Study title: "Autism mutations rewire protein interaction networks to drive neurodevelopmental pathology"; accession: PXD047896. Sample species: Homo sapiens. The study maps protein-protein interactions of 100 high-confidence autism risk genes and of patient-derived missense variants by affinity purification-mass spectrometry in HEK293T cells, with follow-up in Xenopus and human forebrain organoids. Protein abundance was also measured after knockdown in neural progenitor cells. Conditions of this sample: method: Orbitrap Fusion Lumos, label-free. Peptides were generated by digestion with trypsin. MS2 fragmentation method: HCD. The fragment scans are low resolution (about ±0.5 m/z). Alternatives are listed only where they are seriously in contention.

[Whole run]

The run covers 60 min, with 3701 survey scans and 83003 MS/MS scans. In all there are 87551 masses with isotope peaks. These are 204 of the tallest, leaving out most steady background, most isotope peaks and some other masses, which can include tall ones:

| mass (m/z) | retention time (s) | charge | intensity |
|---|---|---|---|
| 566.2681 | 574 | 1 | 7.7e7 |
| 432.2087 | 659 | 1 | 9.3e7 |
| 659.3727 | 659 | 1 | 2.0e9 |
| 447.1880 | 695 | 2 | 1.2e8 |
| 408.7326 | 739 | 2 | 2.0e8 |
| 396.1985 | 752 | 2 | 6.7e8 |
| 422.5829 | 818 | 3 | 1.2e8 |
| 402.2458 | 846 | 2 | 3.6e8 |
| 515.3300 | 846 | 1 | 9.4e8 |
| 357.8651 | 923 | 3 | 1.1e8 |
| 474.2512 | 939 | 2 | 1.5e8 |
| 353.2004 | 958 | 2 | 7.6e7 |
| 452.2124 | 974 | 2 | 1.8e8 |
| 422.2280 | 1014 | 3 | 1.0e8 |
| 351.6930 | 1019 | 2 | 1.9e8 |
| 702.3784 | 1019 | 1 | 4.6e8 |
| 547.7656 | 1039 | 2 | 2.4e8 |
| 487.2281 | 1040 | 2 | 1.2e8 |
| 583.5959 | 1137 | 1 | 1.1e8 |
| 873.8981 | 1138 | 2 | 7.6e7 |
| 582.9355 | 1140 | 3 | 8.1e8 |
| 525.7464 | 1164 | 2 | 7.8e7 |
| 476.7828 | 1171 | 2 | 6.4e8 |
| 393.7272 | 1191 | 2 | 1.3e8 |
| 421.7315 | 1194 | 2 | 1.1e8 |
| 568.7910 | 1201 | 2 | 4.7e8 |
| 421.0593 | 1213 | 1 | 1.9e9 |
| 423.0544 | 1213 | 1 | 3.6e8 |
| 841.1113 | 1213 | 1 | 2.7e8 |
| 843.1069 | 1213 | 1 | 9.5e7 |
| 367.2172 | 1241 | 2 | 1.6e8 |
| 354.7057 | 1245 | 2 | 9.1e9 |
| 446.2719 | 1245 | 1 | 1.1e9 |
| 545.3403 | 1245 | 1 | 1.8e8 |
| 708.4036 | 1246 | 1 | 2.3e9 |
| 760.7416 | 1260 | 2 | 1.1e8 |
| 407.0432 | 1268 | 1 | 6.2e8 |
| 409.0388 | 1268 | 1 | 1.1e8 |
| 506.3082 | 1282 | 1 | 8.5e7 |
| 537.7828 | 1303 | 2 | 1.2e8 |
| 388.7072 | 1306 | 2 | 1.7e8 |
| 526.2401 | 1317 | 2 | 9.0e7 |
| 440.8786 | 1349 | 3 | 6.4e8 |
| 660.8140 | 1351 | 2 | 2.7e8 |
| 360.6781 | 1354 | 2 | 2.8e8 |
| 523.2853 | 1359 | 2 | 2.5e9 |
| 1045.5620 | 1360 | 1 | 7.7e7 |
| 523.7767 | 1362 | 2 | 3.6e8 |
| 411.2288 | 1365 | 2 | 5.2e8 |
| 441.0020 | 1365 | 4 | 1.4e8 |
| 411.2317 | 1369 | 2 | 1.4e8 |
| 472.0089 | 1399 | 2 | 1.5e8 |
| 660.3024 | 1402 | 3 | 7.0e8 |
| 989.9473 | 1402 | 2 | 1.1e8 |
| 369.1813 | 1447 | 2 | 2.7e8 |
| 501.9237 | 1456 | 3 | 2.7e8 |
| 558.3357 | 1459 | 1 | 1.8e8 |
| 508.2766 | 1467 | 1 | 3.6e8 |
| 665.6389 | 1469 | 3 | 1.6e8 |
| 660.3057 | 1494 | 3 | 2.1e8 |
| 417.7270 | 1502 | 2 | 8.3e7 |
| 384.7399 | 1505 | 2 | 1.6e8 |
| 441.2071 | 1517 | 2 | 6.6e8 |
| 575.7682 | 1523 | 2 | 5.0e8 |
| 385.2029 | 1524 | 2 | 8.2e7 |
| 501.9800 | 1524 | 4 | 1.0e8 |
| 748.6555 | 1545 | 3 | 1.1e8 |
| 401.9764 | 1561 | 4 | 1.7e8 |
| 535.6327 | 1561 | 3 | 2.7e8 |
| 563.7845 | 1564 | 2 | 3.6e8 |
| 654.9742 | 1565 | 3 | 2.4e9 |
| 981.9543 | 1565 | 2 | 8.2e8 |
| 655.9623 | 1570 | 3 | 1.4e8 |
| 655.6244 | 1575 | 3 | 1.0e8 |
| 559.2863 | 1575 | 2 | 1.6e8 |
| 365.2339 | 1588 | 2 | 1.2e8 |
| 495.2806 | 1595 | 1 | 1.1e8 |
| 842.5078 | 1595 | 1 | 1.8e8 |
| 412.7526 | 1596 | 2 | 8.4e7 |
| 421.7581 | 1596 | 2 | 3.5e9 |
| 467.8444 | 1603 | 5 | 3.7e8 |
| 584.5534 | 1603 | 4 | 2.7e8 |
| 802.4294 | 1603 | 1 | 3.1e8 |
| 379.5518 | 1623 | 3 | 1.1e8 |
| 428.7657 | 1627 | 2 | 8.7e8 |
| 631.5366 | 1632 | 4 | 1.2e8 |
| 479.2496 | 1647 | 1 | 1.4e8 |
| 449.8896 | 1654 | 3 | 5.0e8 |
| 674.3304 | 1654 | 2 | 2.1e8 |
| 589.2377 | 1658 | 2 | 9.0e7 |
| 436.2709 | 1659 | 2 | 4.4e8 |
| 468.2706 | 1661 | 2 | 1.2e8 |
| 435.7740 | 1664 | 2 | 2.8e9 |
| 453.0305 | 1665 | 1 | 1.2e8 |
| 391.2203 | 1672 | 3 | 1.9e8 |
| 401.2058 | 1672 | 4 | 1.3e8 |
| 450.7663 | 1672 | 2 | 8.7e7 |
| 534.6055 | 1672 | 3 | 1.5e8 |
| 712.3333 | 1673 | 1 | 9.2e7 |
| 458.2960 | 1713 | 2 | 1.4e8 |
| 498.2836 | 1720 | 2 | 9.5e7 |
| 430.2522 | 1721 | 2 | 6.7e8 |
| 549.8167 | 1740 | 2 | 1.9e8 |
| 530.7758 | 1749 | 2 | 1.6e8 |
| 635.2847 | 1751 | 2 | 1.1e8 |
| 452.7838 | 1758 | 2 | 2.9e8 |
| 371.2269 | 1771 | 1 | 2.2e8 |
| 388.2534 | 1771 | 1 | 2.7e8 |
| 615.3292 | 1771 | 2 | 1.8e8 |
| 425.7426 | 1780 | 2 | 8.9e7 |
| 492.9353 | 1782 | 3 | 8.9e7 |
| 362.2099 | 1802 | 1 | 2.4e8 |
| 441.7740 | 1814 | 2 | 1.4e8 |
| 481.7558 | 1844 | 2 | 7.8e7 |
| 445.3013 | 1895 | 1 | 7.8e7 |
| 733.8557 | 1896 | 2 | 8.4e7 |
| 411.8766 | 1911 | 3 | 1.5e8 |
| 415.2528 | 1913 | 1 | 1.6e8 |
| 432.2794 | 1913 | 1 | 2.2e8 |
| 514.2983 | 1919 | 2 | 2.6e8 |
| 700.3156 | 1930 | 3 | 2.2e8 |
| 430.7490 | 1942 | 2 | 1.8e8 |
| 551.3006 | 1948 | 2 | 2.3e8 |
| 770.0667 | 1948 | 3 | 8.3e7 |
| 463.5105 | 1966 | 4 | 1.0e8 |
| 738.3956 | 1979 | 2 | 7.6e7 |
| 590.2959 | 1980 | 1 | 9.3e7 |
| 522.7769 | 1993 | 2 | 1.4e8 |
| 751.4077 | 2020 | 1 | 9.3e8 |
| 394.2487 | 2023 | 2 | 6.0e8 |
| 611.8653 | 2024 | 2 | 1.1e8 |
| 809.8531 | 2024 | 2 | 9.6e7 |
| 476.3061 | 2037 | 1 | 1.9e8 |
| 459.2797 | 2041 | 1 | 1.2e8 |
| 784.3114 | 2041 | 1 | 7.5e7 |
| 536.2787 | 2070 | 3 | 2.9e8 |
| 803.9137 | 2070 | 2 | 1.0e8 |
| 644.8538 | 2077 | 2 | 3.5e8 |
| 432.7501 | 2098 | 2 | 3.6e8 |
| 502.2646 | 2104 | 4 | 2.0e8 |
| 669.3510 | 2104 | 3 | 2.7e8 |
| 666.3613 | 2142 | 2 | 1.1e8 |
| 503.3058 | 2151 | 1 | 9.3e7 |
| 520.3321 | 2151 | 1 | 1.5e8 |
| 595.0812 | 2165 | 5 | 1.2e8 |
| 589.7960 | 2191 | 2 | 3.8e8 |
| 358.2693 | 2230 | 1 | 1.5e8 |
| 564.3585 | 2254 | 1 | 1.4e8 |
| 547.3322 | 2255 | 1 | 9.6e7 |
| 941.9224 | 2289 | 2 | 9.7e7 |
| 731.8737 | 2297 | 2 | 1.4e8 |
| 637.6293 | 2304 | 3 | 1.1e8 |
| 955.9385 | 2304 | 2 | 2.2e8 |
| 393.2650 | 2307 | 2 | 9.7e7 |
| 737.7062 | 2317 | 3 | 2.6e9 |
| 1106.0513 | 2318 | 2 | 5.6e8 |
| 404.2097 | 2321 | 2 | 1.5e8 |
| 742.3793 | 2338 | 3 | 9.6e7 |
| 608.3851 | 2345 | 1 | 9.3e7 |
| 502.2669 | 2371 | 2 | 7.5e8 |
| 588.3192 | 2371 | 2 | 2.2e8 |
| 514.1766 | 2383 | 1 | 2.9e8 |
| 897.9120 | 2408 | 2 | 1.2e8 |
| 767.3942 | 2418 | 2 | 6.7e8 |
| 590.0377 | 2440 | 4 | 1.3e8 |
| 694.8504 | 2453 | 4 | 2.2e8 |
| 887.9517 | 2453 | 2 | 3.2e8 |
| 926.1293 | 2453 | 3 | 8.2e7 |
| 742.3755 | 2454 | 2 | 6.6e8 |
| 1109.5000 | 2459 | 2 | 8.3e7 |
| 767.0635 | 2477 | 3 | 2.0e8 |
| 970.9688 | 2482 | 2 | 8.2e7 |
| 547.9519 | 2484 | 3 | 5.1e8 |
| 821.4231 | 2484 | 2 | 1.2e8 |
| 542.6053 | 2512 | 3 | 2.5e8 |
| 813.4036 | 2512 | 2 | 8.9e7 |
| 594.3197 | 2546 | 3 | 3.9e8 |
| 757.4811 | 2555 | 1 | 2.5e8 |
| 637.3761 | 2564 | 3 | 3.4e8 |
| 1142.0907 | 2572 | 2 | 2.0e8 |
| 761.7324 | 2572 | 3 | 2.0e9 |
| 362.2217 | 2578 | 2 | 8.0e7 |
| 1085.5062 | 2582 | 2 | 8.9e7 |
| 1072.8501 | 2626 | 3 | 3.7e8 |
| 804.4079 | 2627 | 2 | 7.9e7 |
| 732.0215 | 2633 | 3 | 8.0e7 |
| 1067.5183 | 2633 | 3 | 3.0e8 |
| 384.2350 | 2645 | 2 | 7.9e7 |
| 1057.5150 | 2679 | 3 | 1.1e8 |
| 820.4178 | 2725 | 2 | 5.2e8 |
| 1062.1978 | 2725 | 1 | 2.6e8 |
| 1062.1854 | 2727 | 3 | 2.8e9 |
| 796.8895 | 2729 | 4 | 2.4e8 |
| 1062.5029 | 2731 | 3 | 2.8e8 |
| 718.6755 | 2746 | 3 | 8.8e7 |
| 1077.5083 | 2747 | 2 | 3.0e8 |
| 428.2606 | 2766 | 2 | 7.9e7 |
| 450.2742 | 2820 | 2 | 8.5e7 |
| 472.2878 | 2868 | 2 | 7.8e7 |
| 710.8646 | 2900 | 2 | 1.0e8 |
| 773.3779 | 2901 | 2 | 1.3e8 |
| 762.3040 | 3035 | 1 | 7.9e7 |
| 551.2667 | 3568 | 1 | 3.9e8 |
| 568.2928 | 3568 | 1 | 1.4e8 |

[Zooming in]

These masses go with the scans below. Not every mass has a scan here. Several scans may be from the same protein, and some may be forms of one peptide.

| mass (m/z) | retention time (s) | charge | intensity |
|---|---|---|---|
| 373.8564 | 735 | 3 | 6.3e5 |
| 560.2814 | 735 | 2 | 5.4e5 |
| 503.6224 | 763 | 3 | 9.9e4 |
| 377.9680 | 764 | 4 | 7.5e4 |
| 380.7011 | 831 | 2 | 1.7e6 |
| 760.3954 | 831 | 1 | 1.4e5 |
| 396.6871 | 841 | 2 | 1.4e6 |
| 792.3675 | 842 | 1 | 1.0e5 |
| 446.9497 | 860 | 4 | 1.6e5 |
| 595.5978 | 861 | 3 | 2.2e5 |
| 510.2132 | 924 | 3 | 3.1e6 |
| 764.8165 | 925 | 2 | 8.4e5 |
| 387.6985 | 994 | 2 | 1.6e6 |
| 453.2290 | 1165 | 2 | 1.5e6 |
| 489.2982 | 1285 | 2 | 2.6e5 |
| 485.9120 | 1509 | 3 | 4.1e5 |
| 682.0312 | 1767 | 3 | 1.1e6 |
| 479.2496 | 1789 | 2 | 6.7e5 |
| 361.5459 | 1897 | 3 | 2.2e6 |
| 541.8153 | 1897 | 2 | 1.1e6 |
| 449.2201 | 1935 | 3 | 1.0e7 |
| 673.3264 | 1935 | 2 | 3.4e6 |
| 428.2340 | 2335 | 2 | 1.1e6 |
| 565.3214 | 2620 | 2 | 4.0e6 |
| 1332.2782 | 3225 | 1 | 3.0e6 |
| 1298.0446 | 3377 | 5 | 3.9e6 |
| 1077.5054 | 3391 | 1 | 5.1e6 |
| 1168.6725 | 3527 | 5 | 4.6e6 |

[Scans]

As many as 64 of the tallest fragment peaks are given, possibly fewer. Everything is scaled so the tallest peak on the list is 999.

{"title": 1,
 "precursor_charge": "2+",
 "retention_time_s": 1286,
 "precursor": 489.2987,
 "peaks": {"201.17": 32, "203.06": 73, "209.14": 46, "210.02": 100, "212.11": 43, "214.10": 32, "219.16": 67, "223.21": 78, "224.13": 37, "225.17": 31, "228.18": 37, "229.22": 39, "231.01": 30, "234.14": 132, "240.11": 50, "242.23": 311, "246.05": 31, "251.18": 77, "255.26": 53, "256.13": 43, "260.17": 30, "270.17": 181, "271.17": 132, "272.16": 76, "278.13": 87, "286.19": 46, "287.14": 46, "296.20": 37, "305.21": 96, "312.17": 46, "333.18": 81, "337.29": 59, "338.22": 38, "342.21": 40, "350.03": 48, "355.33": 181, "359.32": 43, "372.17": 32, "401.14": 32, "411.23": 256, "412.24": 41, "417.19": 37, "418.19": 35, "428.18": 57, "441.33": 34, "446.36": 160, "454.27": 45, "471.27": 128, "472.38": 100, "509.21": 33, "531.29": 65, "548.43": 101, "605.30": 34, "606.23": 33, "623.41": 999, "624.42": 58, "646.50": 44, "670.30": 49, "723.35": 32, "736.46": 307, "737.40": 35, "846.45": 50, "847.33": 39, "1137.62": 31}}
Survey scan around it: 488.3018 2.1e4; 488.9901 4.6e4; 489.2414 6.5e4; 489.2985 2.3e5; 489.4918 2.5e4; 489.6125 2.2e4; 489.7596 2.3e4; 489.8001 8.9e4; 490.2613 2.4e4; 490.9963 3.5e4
Peaks accounted for:
| m/z | ion |
|---|---|
| 242.23 | b2 |
| 312.17 | y5^2+ |
| 337.29 | b3-H2O |
| 355.33 | b3 |
| 411.23 | y3 |
| 412.24 | y3 13C |
| 509.21 | y4-NH3 |
| 605.30 | y5-H2O |
| 623.41 | y5 |
| 624.42 | y5 13C |
| 736.46 | y6 |
| 737.40 | y6 13C |
| 846.45 | y7-H2O |
Top hit: LKIPDHVR
ID confidence: 90%
Other candidates: none
From: Retinoblastoma-associated protein (RB1, P06400)

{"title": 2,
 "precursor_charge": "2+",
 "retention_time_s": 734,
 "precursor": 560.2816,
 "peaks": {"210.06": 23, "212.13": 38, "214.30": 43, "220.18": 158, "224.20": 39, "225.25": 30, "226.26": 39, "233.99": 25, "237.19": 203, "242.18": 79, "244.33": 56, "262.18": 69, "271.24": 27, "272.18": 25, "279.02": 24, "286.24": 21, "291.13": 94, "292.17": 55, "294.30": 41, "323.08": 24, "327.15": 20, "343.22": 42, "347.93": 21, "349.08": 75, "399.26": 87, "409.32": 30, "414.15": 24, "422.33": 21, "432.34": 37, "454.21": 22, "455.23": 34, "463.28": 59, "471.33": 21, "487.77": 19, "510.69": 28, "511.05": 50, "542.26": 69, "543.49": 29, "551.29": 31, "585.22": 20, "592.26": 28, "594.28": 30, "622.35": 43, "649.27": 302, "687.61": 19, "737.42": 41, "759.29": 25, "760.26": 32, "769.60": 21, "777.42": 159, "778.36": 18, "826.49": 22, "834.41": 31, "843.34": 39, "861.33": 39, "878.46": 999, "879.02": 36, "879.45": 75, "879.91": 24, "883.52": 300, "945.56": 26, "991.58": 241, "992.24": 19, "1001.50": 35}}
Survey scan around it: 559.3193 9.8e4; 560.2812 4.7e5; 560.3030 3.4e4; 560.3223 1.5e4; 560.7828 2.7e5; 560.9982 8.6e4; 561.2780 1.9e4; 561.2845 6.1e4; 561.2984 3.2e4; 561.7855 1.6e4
Peaks accounted for:
| m/z | ion |
|---|---|
| 220.18 | b2-NH3 |
| 237.19 | b2 |
| 262.18 | y2 |
| 294.30 | b3 |
| 399.26 | y3 |
| 422.33 | b5 |
| 826.49 | y8 |
| 883.52 | y9 |
Top hit: VHGGALGEHDK
ID confidence: 99%
Other candidates: none
From: SH3KBP1-binding protein 1 (SHKBP1, Q8TBC3)

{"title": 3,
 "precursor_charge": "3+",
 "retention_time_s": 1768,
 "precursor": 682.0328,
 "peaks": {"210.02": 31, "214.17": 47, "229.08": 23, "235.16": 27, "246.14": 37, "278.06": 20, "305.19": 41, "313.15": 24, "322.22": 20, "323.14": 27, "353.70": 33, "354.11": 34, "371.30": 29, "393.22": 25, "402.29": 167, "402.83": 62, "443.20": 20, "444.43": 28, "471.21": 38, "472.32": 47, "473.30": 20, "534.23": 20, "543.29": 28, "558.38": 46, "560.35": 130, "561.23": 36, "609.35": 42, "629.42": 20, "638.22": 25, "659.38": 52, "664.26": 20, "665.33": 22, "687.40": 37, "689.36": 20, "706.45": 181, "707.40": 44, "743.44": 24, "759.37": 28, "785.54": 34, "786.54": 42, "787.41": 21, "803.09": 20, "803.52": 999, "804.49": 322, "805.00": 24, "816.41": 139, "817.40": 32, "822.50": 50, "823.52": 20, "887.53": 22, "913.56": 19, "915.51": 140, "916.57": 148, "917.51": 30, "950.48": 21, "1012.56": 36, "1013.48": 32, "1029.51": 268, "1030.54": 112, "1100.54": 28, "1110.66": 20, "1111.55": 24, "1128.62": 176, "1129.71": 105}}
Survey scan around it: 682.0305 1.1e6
Peaks accounted for:
| m/z | ion |
|---|---|
| 305.19 | y5^2+ |
| 371.30 | y3 |
| 402.29 | y7^2+ |
| 472.32 | y4 |
| 473.30 | y4 13C |
| 558.38 | b5 |
| 609.35 | y5 |
| 659.38 | a6 |
| 687.40 | b6 |
| 706.45 | y6 |
| 707.40 | y6 13C |
| 785.54 | y7-H2O |
| 803.52 | y7 |
| 804.49 | y7 13C |
| 816.41 | b7 |
| 817.40 | b7 13C |
| 887.53 | a8 |
| 915.51 | b8 |
| 916.57 | y8 |
| 917.51 | y8 13C |
| 1029.51 | b9 |
| 1030.54 | b9 13C |
| 1128.62 | b10 |
Top hit: KSNLDEEVNVIPPHTPVR
ID confidence: 99%
Other candidates: none
From: Retinoblastoma-associated protein (RB1, P06400)

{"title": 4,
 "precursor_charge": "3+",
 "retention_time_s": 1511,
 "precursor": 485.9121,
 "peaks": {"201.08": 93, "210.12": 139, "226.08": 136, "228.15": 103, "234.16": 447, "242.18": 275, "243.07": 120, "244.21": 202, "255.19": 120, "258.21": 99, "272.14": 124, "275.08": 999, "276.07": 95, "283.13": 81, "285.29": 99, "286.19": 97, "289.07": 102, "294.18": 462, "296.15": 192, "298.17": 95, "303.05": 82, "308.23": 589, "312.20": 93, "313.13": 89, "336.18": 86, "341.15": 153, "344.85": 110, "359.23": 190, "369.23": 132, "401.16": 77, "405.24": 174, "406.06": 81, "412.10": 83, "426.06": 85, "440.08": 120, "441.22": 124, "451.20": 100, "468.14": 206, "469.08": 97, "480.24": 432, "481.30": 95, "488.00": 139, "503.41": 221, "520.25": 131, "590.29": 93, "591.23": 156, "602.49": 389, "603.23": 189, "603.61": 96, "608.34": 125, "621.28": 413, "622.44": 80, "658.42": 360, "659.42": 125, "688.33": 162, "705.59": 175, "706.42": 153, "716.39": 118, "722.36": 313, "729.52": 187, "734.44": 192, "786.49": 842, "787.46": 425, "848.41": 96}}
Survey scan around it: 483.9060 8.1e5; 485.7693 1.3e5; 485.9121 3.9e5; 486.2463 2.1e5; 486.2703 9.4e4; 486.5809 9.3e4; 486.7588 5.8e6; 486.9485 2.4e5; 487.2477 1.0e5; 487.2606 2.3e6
Peaks accounted for:
| m/z | ion |
|---|---|
| 294.18 | y2 |
| 308.23 | b3 |
| 405.24 | b4 |
| 480.24 | y4 |
| 481.30 | y4 13C |
| 520.25 | b5 |
| 590.29 | y5-H2O |
| 608.34 | y5 |
| 621.28 | b6 |
| 622.44 | b6 13C |
| 716.39 | b7-H2O |
| 722.36 | y6 |
| 734.44 | b7 |
| 848.41 | b8 |
Top hit: LGHPDTLNQGEFK
ID confidence: 98%
Other candidates: none
From: Protein S100-A9 (S100A9, P06702)

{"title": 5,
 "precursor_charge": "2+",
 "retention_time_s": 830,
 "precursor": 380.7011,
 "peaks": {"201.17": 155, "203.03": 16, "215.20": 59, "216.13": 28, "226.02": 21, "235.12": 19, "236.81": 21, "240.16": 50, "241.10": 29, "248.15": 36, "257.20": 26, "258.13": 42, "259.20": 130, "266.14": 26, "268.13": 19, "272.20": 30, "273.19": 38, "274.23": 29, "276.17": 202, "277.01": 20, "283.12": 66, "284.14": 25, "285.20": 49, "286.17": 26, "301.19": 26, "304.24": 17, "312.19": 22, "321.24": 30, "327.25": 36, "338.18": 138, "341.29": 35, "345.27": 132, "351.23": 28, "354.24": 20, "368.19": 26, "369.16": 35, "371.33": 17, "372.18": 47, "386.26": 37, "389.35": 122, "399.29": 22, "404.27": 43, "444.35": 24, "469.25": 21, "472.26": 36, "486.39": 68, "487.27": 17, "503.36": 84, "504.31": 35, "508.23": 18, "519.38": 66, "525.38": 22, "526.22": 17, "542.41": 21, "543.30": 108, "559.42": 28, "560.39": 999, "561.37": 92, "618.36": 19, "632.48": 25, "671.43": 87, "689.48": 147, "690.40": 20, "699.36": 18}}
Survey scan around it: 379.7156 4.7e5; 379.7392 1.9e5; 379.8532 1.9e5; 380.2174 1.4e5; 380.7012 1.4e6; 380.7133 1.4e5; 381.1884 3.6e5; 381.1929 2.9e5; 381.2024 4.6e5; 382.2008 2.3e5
Peaks accounted for:
| m/z | ion |
|---|---|
| 201.17 | b2 |
| 240.16 | b3-H2O |
| 258.13 | b3 |
| 259.20 | y2-NH3 |
| 276.17 | y2 |
| 345.27 | y6^2+ |
| 354.24 | b4-H2O |
| 372.18 | b4 |
| 389.35 | y3 |
| 503.36 | y4 |
| 504.31 | y4 13C |
| 542.41 | y5-H2O |
| 543.30 | y5-NH3 |
| 560.39 | y5 |
| 561.37 | y5 13C |
| 671.43 | y6-H2O |
| 689.48 | y6 |
| 690.40 | y6 13C |
Top hit: AEGNLTR
ID confidence: 99%
Other candidates: none
From: Retinoblastoma-associated protein (RB1, P06400) (or a close relative)

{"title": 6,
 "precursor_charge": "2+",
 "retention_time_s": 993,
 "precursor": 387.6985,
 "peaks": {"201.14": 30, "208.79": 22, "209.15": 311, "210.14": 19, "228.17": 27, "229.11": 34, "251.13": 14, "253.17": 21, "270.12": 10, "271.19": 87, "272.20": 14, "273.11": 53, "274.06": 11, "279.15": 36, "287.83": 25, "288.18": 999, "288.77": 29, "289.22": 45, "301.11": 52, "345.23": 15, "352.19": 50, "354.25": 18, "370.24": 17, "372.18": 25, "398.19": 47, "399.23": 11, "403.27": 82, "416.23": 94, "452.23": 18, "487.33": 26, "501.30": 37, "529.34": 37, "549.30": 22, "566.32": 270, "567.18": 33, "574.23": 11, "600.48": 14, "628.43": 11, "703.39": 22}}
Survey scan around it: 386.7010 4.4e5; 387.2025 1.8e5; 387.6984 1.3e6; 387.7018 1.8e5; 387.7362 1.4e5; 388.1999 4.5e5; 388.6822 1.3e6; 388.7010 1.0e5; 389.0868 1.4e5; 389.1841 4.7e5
Peaks accounted for:
| m/z | ion |
|---|---|
| 208.79 | y4^2+ |
| 271.19 | b2-NH3 or y2-NH3 |
| 288.18 | y2 or b2 |
| 398.19 | y4-H2O |
| 416.23 | y4 |
Top hit: [+42.0106]-MNAAGIR
ID confidence: 90%
Other candidates: none
From: Isoform 2 of Stromal interaction molecule 2 (STIM2, Q9P246-2)

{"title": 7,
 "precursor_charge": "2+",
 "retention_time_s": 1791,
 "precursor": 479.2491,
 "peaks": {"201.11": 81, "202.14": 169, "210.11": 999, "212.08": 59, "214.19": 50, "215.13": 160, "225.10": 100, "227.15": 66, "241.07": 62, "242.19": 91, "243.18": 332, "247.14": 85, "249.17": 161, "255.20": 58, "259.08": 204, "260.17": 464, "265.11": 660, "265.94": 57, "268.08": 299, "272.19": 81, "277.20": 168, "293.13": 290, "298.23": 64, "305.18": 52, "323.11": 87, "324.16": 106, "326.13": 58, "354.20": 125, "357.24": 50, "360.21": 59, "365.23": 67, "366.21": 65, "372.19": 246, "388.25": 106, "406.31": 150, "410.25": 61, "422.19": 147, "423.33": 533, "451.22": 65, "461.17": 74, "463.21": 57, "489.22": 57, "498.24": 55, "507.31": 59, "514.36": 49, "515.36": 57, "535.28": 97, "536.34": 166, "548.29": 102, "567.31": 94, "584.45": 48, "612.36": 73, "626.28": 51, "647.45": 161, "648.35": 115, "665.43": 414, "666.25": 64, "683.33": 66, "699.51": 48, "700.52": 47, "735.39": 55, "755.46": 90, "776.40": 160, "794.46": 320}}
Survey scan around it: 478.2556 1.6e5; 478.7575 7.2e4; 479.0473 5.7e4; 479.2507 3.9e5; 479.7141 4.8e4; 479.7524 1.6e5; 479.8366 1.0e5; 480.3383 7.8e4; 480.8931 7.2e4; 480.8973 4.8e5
Peaks accounted for:
| m/z | ion |
|---|---|
| 242.19 | y2-H2O |
| 243.18 | y2-NH3 |
| 260.17 | y2 |
| 265.11 | a2 |
| 293.13 | b2 |
| 406.31 | y3-NH3 |
| 422.19 | b3 |
| 423.33 | y3 |
| 507.31 | a4 |
| 535.28 | b4 |
| 536.34 | y4 |
| 665.43 | y5 |
| 666.25 | y5 13C |
| 776.40 | y6-H2O |
| 794.46 | y6 |
Top hit: YEEIYLK
ID confidence: 99%
Other candidates: none
From: Retinoblastoma-associated protein (RB1, P06400)

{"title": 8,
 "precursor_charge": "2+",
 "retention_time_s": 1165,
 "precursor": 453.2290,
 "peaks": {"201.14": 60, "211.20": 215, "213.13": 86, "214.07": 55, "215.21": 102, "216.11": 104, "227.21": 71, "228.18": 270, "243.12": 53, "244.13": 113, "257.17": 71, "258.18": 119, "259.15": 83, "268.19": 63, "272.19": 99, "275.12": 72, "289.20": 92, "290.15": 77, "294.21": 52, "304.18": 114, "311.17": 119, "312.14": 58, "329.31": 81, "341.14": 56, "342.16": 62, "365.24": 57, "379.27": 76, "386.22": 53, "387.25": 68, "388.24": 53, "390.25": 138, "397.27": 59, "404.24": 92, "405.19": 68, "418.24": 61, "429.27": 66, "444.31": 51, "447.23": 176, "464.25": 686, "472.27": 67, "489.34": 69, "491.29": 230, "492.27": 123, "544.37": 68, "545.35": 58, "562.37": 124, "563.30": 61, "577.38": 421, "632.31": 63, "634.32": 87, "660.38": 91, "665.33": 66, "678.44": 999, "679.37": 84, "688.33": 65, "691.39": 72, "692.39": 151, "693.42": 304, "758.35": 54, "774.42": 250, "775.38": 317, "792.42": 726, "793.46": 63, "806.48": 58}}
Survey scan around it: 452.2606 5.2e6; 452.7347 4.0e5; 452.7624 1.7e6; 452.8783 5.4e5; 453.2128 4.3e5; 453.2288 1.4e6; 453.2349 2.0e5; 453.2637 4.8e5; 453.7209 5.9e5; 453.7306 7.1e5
Peaks accounted for:
| m/z | ion |
|---|---|
| 211.20 | b2-NH3 |
| 228.18 | b2 |
| 289.20 | y4^2+ |
| 304.18 | y2 |
| 311.17 | b3-H2O |
| 329.31 | b3 |
| 444.31 | precursor-H2O^2+ |
| 447.23 | y3-NH3 |
| 464.25 | y3 |
| 577.38 | y4 |
| 660.38 | y5-H2O |
| 678.44 | y5 |
| 679.37 | y5 13C |
| 774.42 | y6-H2O |
| 775.38 | y6-NH3 |
| 792.42 | y6 |
| 793.46 | y6 13C |
Top hit: LNTLC[+57.0215]ER
ID confidence: 98%
Other candidates: none
From: Retinoblastoma-associated protein (RB1, P06400)

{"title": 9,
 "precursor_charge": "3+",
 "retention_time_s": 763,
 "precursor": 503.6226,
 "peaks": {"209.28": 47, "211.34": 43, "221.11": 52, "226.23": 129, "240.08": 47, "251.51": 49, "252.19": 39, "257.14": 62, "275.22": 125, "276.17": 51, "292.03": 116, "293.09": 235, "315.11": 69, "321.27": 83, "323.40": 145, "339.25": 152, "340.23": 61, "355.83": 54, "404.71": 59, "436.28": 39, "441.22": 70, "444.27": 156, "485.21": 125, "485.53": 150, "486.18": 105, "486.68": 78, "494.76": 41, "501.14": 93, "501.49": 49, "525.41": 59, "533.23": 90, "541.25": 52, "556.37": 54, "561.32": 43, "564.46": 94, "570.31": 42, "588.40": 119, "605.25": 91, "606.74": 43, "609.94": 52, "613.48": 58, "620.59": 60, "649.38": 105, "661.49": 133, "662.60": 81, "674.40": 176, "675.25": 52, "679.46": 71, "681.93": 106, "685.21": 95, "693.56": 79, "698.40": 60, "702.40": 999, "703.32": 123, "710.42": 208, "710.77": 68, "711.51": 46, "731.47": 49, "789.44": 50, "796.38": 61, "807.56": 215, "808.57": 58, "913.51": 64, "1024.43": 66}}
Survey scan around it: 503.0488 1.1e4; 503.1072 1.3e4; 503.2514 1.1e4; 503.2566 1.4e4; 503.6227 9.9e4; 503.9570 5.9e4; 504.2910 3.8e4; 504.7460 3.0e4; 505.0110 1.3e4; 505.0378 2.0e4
Peaks accounted for:
| m/z | ion |
|---|---|
| 226.23 | b2-H2O |
| 275.22 | y2 |
| 315.11 | b3 |
| 444.27 | b4 |
| 485.53 | y4 |
| 501.14 | b5 |
| 533.23 | y10^2+ |
| 561.32 | b11^2+ |
| 570.31 | b6-H2O |
| 588.40 | b6 |
| 613.48 | y5 |
| 681.93 | b13^2+ |
| 702.40 | b7 |
| 703.32 | b7 13C |
| 710.42 | y6 |
| 807.56 | y7 |
| 808.57 | y7 13C |
| 1024.43 | b10 |
Top hit: RSAEGSNPPKPLKK
ID confidence: 99%
Other candidates: none
From: Retinoblastoma-associated protein (RB1, P06400)

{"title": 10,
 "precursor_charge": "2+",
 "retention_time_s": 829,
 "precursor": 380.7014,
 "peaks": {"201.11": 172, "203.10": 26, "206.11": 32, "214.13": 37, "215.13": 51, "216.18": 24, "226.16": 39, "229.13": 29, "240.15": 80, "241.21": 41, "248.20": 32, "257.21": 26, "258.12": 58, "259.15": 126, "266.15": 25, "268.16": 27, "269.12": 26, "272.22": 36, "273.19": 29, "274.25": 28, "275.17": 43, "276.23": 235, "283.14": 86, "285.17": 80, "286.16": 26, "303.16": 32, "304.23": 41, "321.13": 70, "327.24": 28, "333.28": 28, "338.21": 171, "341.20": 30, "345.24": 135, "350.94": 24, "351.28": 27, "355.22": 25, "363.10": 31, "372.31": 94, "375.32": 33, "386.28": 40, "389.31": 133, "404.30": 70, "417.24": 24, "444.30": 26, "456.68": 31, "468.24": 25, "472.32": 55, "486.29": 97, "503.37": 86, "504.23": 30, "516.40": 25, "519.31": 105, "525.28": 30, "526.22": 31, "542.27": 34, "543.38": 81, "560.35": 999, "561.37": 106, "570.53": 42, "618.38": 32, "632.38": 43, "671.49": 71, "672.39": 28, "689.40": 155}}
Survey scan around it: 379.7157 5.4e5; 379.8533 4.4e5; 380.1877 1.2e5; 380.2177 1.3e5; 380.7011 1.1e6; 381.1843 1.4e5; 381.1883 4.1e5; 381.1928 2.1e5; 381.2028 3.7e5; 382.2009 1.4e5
Same precursor as scan 5 and at about the same time. Recurring here: scan 5's b2, b3, y2, y3, y4, y5, y6 and y6^2+.
Peaks accounted for:
| m/z | ion |
|---|---|
| 201.11 | b2 |
| 240.15 | b3-H2O |
| 258.12 | b3 |
| 259.15 | y2-NH3 |
| 276.23 | y2 |
| 345.24 | y6^2+ |
| 355.22 | b4-NH3 |
| 389.31 | y3 |
| 468.24 | b5-NH3 |
| 486.29 | y4-NH3 |
| 503.37 | y4 |
| 504.23 | y4 13C |
| 543.38 | y5-NH3 |
| 560.35 | y5 |
| 561.37 | y5 13C |
| 689.40 | y6 |
Top hit: AEGNLTR
ID confidence: 98%
Other candidates: none
From: Retinoblastoma-associated protein (RB1, P06400) (or a close relative)

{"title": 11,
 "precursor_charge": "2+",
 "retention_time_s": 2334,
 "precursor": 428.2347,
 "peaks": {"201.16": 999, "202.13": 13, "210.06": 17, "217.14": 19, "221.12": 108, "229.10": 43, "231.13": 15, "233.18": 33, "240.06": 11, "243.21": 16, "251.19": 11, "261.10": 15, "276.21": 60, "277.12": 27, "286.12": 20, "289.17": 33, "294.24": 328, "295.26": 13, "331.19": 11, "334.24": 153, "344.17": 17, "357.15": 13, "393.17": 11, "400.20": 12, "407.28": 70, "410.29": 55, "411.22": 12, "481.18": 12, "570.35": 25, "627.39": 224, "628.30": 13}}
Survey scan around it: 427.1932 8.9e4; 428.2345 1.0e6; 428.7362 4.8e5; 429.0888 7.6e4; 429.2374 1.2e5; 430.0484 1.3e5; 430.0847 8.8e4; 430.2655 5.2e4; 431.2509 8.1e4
Peaks accounted for:
| m/z | ion |
|---|---|
| 201.16 | a2 |
| 229.10 | b2 |
| 276.21 | y2-H2O |
| 294.24 | y2 |
| 407.28 | y3 |
| 570.35 | y4 |
| 627.39 | y5 |
| 628.30 | y5 13C |
Top hit: DIGYIFK
ID confidence: 95%
Other candidates: none
From: Retinoblastoma-associated protein (RB1, P06400)

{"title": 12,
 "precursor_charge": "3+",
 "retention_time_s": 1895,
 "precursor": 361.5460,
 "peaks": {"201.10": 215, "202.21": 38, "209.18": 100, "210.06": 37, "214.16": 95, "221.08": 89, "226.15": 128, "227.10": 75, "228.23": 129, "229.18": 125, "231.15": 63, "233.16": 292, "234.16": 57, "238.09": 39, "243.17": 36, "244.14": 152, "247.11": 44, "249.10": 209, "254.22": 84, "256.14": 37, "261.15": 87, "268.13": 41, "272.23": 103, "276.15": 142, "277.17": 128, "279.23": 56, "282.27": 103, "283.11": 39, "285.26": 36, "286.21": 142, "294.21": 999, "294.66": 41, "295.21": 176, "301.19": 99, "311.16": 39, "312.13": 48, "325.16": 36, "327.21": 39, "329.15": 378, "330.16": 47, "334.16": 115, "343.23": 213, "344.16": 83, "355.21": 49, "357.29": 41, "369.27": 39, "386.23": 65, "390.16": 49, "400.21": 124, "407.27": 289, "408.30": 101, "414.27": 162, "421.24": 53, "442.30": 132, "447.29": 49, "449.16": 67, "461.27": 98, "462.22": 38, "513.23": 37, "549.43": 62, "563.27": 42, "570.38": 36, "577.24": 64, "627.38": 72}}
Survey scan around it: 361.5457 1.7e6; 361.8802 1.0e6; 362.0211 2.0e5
Relative to scan 11, this peptide measures about 227.16 Da heavier. Shared peaks include scan 11's y2, y3, y4 and y5.
Peaks accounted for:
| m/z | ion |
|---|---|
| 228.23 | b2 |
| 294.21 | y2 |
| 343.23 | b3 |
| 407.27 | y3 |
| 408.30 | y3 13C |
| 513.23 | b5 |
| 570.38 | y4 |
| 627.38 | y5 |
Top hit: VKDIGYIFK
ID confidence: 99%
Other candidates: none
From: Retinoblastoma-associated protein (RB1, P06400)

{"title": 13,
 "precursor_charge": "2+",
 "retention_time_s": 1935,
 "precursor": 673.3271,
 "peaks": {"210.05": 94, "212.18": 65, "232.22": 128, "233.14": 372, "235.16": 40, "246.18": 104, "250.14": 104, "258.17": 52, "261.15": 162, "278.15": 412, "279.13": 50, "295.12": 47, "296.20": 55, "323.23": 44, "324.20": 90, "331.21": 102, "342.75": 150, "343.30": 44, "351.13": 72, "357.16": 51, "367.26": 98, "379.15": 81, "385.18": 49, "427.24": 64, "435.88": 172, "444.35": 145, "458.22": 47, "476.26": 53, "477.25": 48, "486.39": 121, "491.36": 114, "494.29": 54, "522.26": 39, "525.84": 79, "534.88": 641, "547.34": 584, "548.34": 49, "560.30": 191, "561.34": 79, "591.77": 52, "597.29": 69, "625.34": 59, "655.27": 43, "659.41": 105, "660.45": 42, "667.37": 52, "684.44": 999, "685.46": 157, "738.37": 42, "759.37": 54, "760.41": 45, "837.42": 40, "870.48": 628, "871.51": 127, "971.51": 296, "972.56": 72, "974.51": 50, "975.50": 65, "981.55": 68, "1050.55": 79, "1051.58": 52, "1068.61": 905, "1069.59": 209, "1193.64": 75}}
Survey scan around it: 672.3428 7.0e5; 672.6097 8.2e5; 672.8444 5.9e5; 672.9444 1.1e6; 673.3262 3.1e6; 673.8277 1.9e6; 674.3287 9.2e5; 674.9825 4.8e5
Peaks accounted for:
| m/z | ion |
|---|---|
| 232.22 | y2 |
| 250.14 | a2 |
| 261.15 | b2-NH3 |
| 278.15 | b2 |
| 331.21 | y3 |
| 342.75 | y6^2+ |
| 357.16 | b3-H2O |
| 435.88 | y7^2+ |
| 444.35 | y4 |
| 458.22 | b4-H2O |
| 476.26 | b4 |
| 486.39 | y8^2+ |
| 534.88 | y9^2+ |
| 547.34 | y5 |
| 548.34 | y5 13C |
| 667.37 | y6-NH3 |
| 684.44 | y6 |
| 685.46 | y6 13C |
| 870.48 | y7 |
| 871.51 | y7 13C |
| 971.51 | y8 |
| 972.56 | y8 13C |
| 1050.55 | y9-H2O |
| 1068.61 | y9 |
| 1069.59 | y9 13C |
Top hit: YNPTWHCIVGR
ID confidence: 99%
Other candidates: none
From: Dynein light chain 1, cytoplasmic (DYNLL1, P63167) (or a close relative)

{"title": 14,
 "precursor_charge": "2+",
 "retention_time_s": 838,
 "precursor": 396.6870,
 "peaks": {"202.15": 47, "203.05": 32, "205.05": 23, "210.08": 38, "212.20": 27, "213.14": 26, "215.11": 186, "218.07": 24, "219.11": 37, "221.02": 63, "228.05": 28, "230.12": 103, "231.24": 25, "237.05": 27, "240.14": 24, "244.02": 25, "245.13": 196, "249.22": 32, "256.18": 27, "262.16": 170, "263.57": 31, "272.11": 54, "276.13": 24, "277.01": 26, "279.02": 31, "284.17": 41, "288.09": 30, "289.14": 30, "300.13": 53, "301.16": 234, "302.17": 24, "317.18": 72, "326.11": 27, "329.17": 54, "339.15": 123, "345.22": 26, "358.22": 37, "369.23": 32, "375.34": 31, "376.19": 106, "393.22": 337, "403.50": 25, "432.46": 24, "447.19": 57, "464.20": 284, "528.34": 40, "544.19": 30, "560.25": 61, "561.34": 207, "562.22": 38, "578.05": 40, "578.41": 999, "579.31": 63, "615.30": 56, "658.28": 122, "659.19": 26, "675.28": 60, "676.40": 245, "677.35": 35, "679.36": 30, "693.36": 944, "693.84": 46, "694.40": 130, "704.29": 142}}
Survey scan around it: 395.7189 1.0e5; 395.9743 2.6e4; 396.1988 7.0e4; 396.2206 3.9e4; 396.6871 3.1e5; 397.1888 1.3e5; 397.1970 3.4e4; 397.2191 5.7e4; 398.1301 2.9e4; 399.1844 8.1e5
Peaks accounted for:
| m/z | ion |
|---|---|
| 215.11 | b2 |
| 245.13 | y2-NH3 |
| 262.16 | y2 |
| 301.16 | a3 |
| 329.17 | b3 |
| 376.19 | y3-NH3 |
| 393.22 | y3 |
| 447.19 | y4-NH3 |
| 464.20 | y4 |
| 560.25 | y5-H2O |
| 561.34 | y5-NH3 |
| 562.22 | y5-NH3 13C |
| 578.41 | y5 |
| 579.31 | y5 13C |
| 675.28 | y6-H2O |
| 693.36 | y6 |
Top hit: VDNAMSR
ID confidence: 99%
Other candidates: none
From: Retinoblastoma-associated protein (RB1, P06400)

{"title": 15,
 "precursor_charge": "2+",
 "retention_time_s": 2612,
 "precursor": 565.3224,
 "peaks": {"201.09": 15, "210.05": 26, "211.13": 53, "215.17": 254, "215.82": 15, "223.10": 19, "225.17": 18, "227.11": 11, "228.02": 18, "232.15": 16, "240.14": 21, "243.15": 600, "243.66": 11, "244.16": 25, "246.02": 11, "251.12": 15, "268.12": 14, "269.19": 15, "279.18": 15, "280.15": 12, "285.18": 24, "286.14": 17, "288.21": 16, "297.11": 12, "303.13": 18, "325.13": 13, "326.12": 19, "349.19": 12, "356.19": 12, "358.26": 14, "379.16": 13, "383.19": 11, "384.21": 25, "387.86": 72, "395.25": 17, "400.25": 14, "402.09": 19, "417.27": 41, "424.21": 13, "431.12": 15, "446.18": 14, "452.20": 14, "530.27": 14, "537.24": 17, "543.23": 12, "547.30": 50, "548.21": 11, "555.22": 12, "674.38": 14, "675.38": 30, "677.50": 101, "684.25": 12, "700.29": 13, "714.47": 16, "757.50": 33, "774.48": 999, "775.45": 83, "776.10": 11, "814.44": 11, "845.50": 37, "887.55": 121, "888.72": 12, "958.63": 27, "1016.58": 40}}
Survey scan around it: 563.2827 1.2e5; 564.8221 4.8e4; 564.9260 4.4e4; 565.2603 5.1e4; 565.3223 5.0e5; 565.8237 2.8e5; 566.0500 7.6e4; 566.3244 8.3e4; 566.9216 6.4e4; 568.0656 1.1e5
Peaks accounted for: none made
Top hit: no reliable match

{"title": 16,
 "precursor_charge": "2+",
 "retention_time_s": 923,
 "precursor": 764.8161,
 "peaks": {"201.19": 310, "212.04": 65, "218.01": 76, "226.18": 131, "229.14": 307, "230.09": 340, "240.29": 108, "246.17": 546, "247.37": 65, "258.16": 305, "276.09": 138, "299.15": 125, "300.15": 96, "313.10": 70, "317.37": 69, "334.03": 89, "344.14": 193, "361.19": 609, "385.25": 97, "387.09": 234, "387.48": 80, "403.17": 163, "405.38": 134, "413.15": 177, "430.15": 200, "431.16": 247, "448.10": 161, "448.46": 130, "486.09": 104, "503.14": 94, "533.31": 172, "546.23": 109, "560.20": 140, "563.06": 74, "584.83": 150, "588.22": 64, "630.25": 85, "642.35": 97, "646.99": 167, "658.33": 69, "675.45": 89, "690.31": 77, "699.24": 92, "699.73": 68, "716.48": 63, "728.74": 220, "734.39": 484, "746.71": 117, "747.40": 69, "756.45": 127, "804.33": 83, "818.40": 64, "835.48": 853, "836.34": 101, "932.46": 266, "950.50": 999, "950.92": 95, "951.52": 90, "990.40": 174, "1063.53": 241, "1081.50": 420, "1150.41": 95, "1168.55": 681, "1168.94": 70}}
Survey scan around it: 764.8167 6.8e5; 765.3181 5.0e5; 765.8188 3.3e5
Peaks accounted for:
| m/z | ion |
|---|---|
| 218.01 | a2 |
| 229.14 | b2-NH3 |
| 246.17 | b2 |
| 258.16 | y2-H2O |
| 276.09 | y2 |
| 344.14 | b3-NH3 |
| 361.19 | b3 |
| 430.15 | b4-H2O |
| 431.16 | b4-NH3 |
| 448.10 | b4 |
| 533.31 | y4 |
| 584.83 | y10^2+ |
| 630.25 | y5-NH3 |
| 642.35 | y11^2+ |
| 690.31 | y12-H2O^2+ |
| 699.24 | y12^2+ |
| 716.48 | y6-H2O |
| 734.39 | y6 |
| 818.40 | y7-NH3 |
| 835.48 | y7 |
| 836.34 | y7 13C |
| 932.46 | y8-H2O |
| 950.50 | y8 |
| 1063.53 | y9-H2O |
| 1081.50 | y9 |
| 1168.55 | y10 |
Top hit: MNDSMDTSNKEEK
ID confidence: 99%
Other candidates: none
From: Retinoblastoma-associated protein (RB1, P06400)

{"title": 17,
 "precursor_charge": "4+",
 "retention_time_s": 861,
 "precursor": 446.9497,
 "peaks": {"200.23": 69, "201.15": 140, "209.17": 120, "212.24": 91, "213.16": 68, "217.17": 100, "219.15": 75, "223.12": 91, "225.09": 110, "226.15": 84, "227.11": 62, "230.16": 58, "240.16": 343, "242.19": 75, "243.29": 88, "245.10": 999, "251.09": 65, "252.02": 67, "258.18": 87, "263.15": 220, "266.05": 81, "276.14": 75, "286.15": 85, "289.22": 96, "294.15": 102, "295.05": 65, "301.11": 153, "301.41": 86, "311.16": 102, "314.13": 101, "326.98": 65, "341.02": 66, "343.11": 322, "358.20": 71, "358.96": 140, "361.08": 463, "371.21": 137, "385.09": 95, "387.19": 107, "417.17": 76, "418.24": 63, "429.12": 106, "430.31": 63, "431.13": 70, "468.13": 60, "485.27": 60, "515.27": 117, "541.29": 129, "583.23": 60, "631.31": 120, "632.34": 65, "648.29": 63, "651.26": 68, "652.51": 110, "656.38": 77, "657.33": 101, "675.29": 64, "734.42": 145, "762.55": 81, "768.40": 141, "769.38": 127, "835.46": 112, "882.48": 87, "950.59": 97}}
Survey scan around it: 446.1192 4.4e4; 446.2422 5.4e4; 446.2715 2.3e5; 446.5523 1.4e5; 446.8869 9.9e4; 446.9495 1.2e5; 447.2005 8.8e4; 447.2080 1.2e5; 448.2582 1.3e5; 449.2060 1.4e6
Peaks accounted for:
| m/z | ion |
|---|---|
| 240.16 | b2-NH3 |
| 258.18 | y2-H2O |
| 276.14 | y2 |
| 361.08 | y9^3+ |
| 371.21 | b3-NH3 |
| 387.19 | y3-H2O |
| 485.27 | b4-NH3 |
| 515.27 | y4-H2O |
| 541.29 | y9^2+ |
| 734.42 | y6 |
| 835.46 | y7 or b7 |
| 950.59 | y8 or b8 |
Top hit: QKMNDSMDTSNKEEK
ID confidence: 90%
Other candidates: none
From: Retinoblastoma-associated protein (RB1, P06400)

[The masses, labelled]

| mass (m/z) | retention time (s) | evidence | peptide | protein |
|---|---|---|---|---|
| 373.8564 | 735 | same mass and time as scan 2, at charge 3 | VHGGALGEHDK | SHKBP1 |
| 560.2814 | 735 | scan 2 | VHGGALGEHDK | SHKBP1 |
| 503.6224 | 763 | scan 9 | RSAEGSNPPKPLKK | RB1 |
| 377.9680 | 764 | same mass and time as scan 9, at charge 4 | RSAEGSNPPKPLKK | RB1 |
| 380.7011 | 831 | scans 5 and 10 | AEGNLTR | RB1 (or a close relative) |
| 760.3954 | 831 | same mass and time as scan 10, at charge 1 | AEGNLTR | RB1 (or a close relative) |
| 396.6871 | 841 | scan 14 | VDNAMSR | RB1 |
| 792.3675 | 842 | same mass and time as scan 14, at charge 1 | VDNAMSR | RB1 |
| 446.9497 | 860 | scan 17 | QKMNDSMDTSNKEEK | RB1 |
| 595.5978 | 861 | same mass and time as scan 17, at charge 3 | QKMNDSMDTSNKEEK | RB1 |
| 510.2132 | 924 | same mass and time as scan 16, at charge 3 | MNDSMDTSNKEEK | RB1 |
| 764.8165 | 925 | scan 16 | MNDSMDTSNKEEK | RB1 |
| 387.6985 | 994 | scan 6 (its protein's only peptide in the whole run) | [+42.0106]-MNAAGIR | STIM2 (rests on one peptide) |
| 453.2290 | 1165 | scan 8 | LNTLC[+57.0215]ER | RB1 |
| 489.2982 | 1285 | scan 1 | LKIPDHVR | RB1 |
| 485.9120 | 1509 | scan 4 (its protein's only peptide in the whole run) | LGHPDTLNQGEFK | S100A9 (rests on one peptide) |
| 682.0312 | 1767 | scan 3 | KSNLDEEVNVIPPHTPVR | RB1 |
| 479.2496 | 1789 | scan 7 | YEEIYLK | RB1 |
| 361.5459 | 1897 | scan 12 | VKDIGYIFK | RB1 |
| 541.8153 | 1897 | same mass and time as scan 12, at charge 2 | VKDIGYIFK | RB1 |
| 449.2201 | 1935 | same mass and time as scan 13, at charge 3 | YNPTWHCIVGR | DYNLL1 (or a close relative) |
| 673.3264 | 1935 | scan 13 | YNPTWHCIVGR | DYNLL1 (or a close relative) |
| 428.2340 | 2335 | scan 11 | DIGYIFK | RB1 |
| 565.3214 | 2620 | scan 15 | not assigned | - |
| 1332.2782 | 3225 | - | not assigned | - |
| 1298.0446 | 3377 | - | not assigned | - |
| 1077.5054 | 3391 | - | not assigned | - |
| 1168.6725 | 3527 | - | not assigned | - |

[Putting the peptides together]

- Scans 1, 3, 5, 7, 8, 9, 10, 11, 12, 14, 16 and 17: 11 peptides of Retinoblastoma-associated protein (RB1, P06400). These scans cover residues 64-71, 144-150, 321-327, 359-376, 419-427, 538-544, 662-668, 861-874 and 914-928 of its 928 residues. 1 of the peptides could also come from a close relative.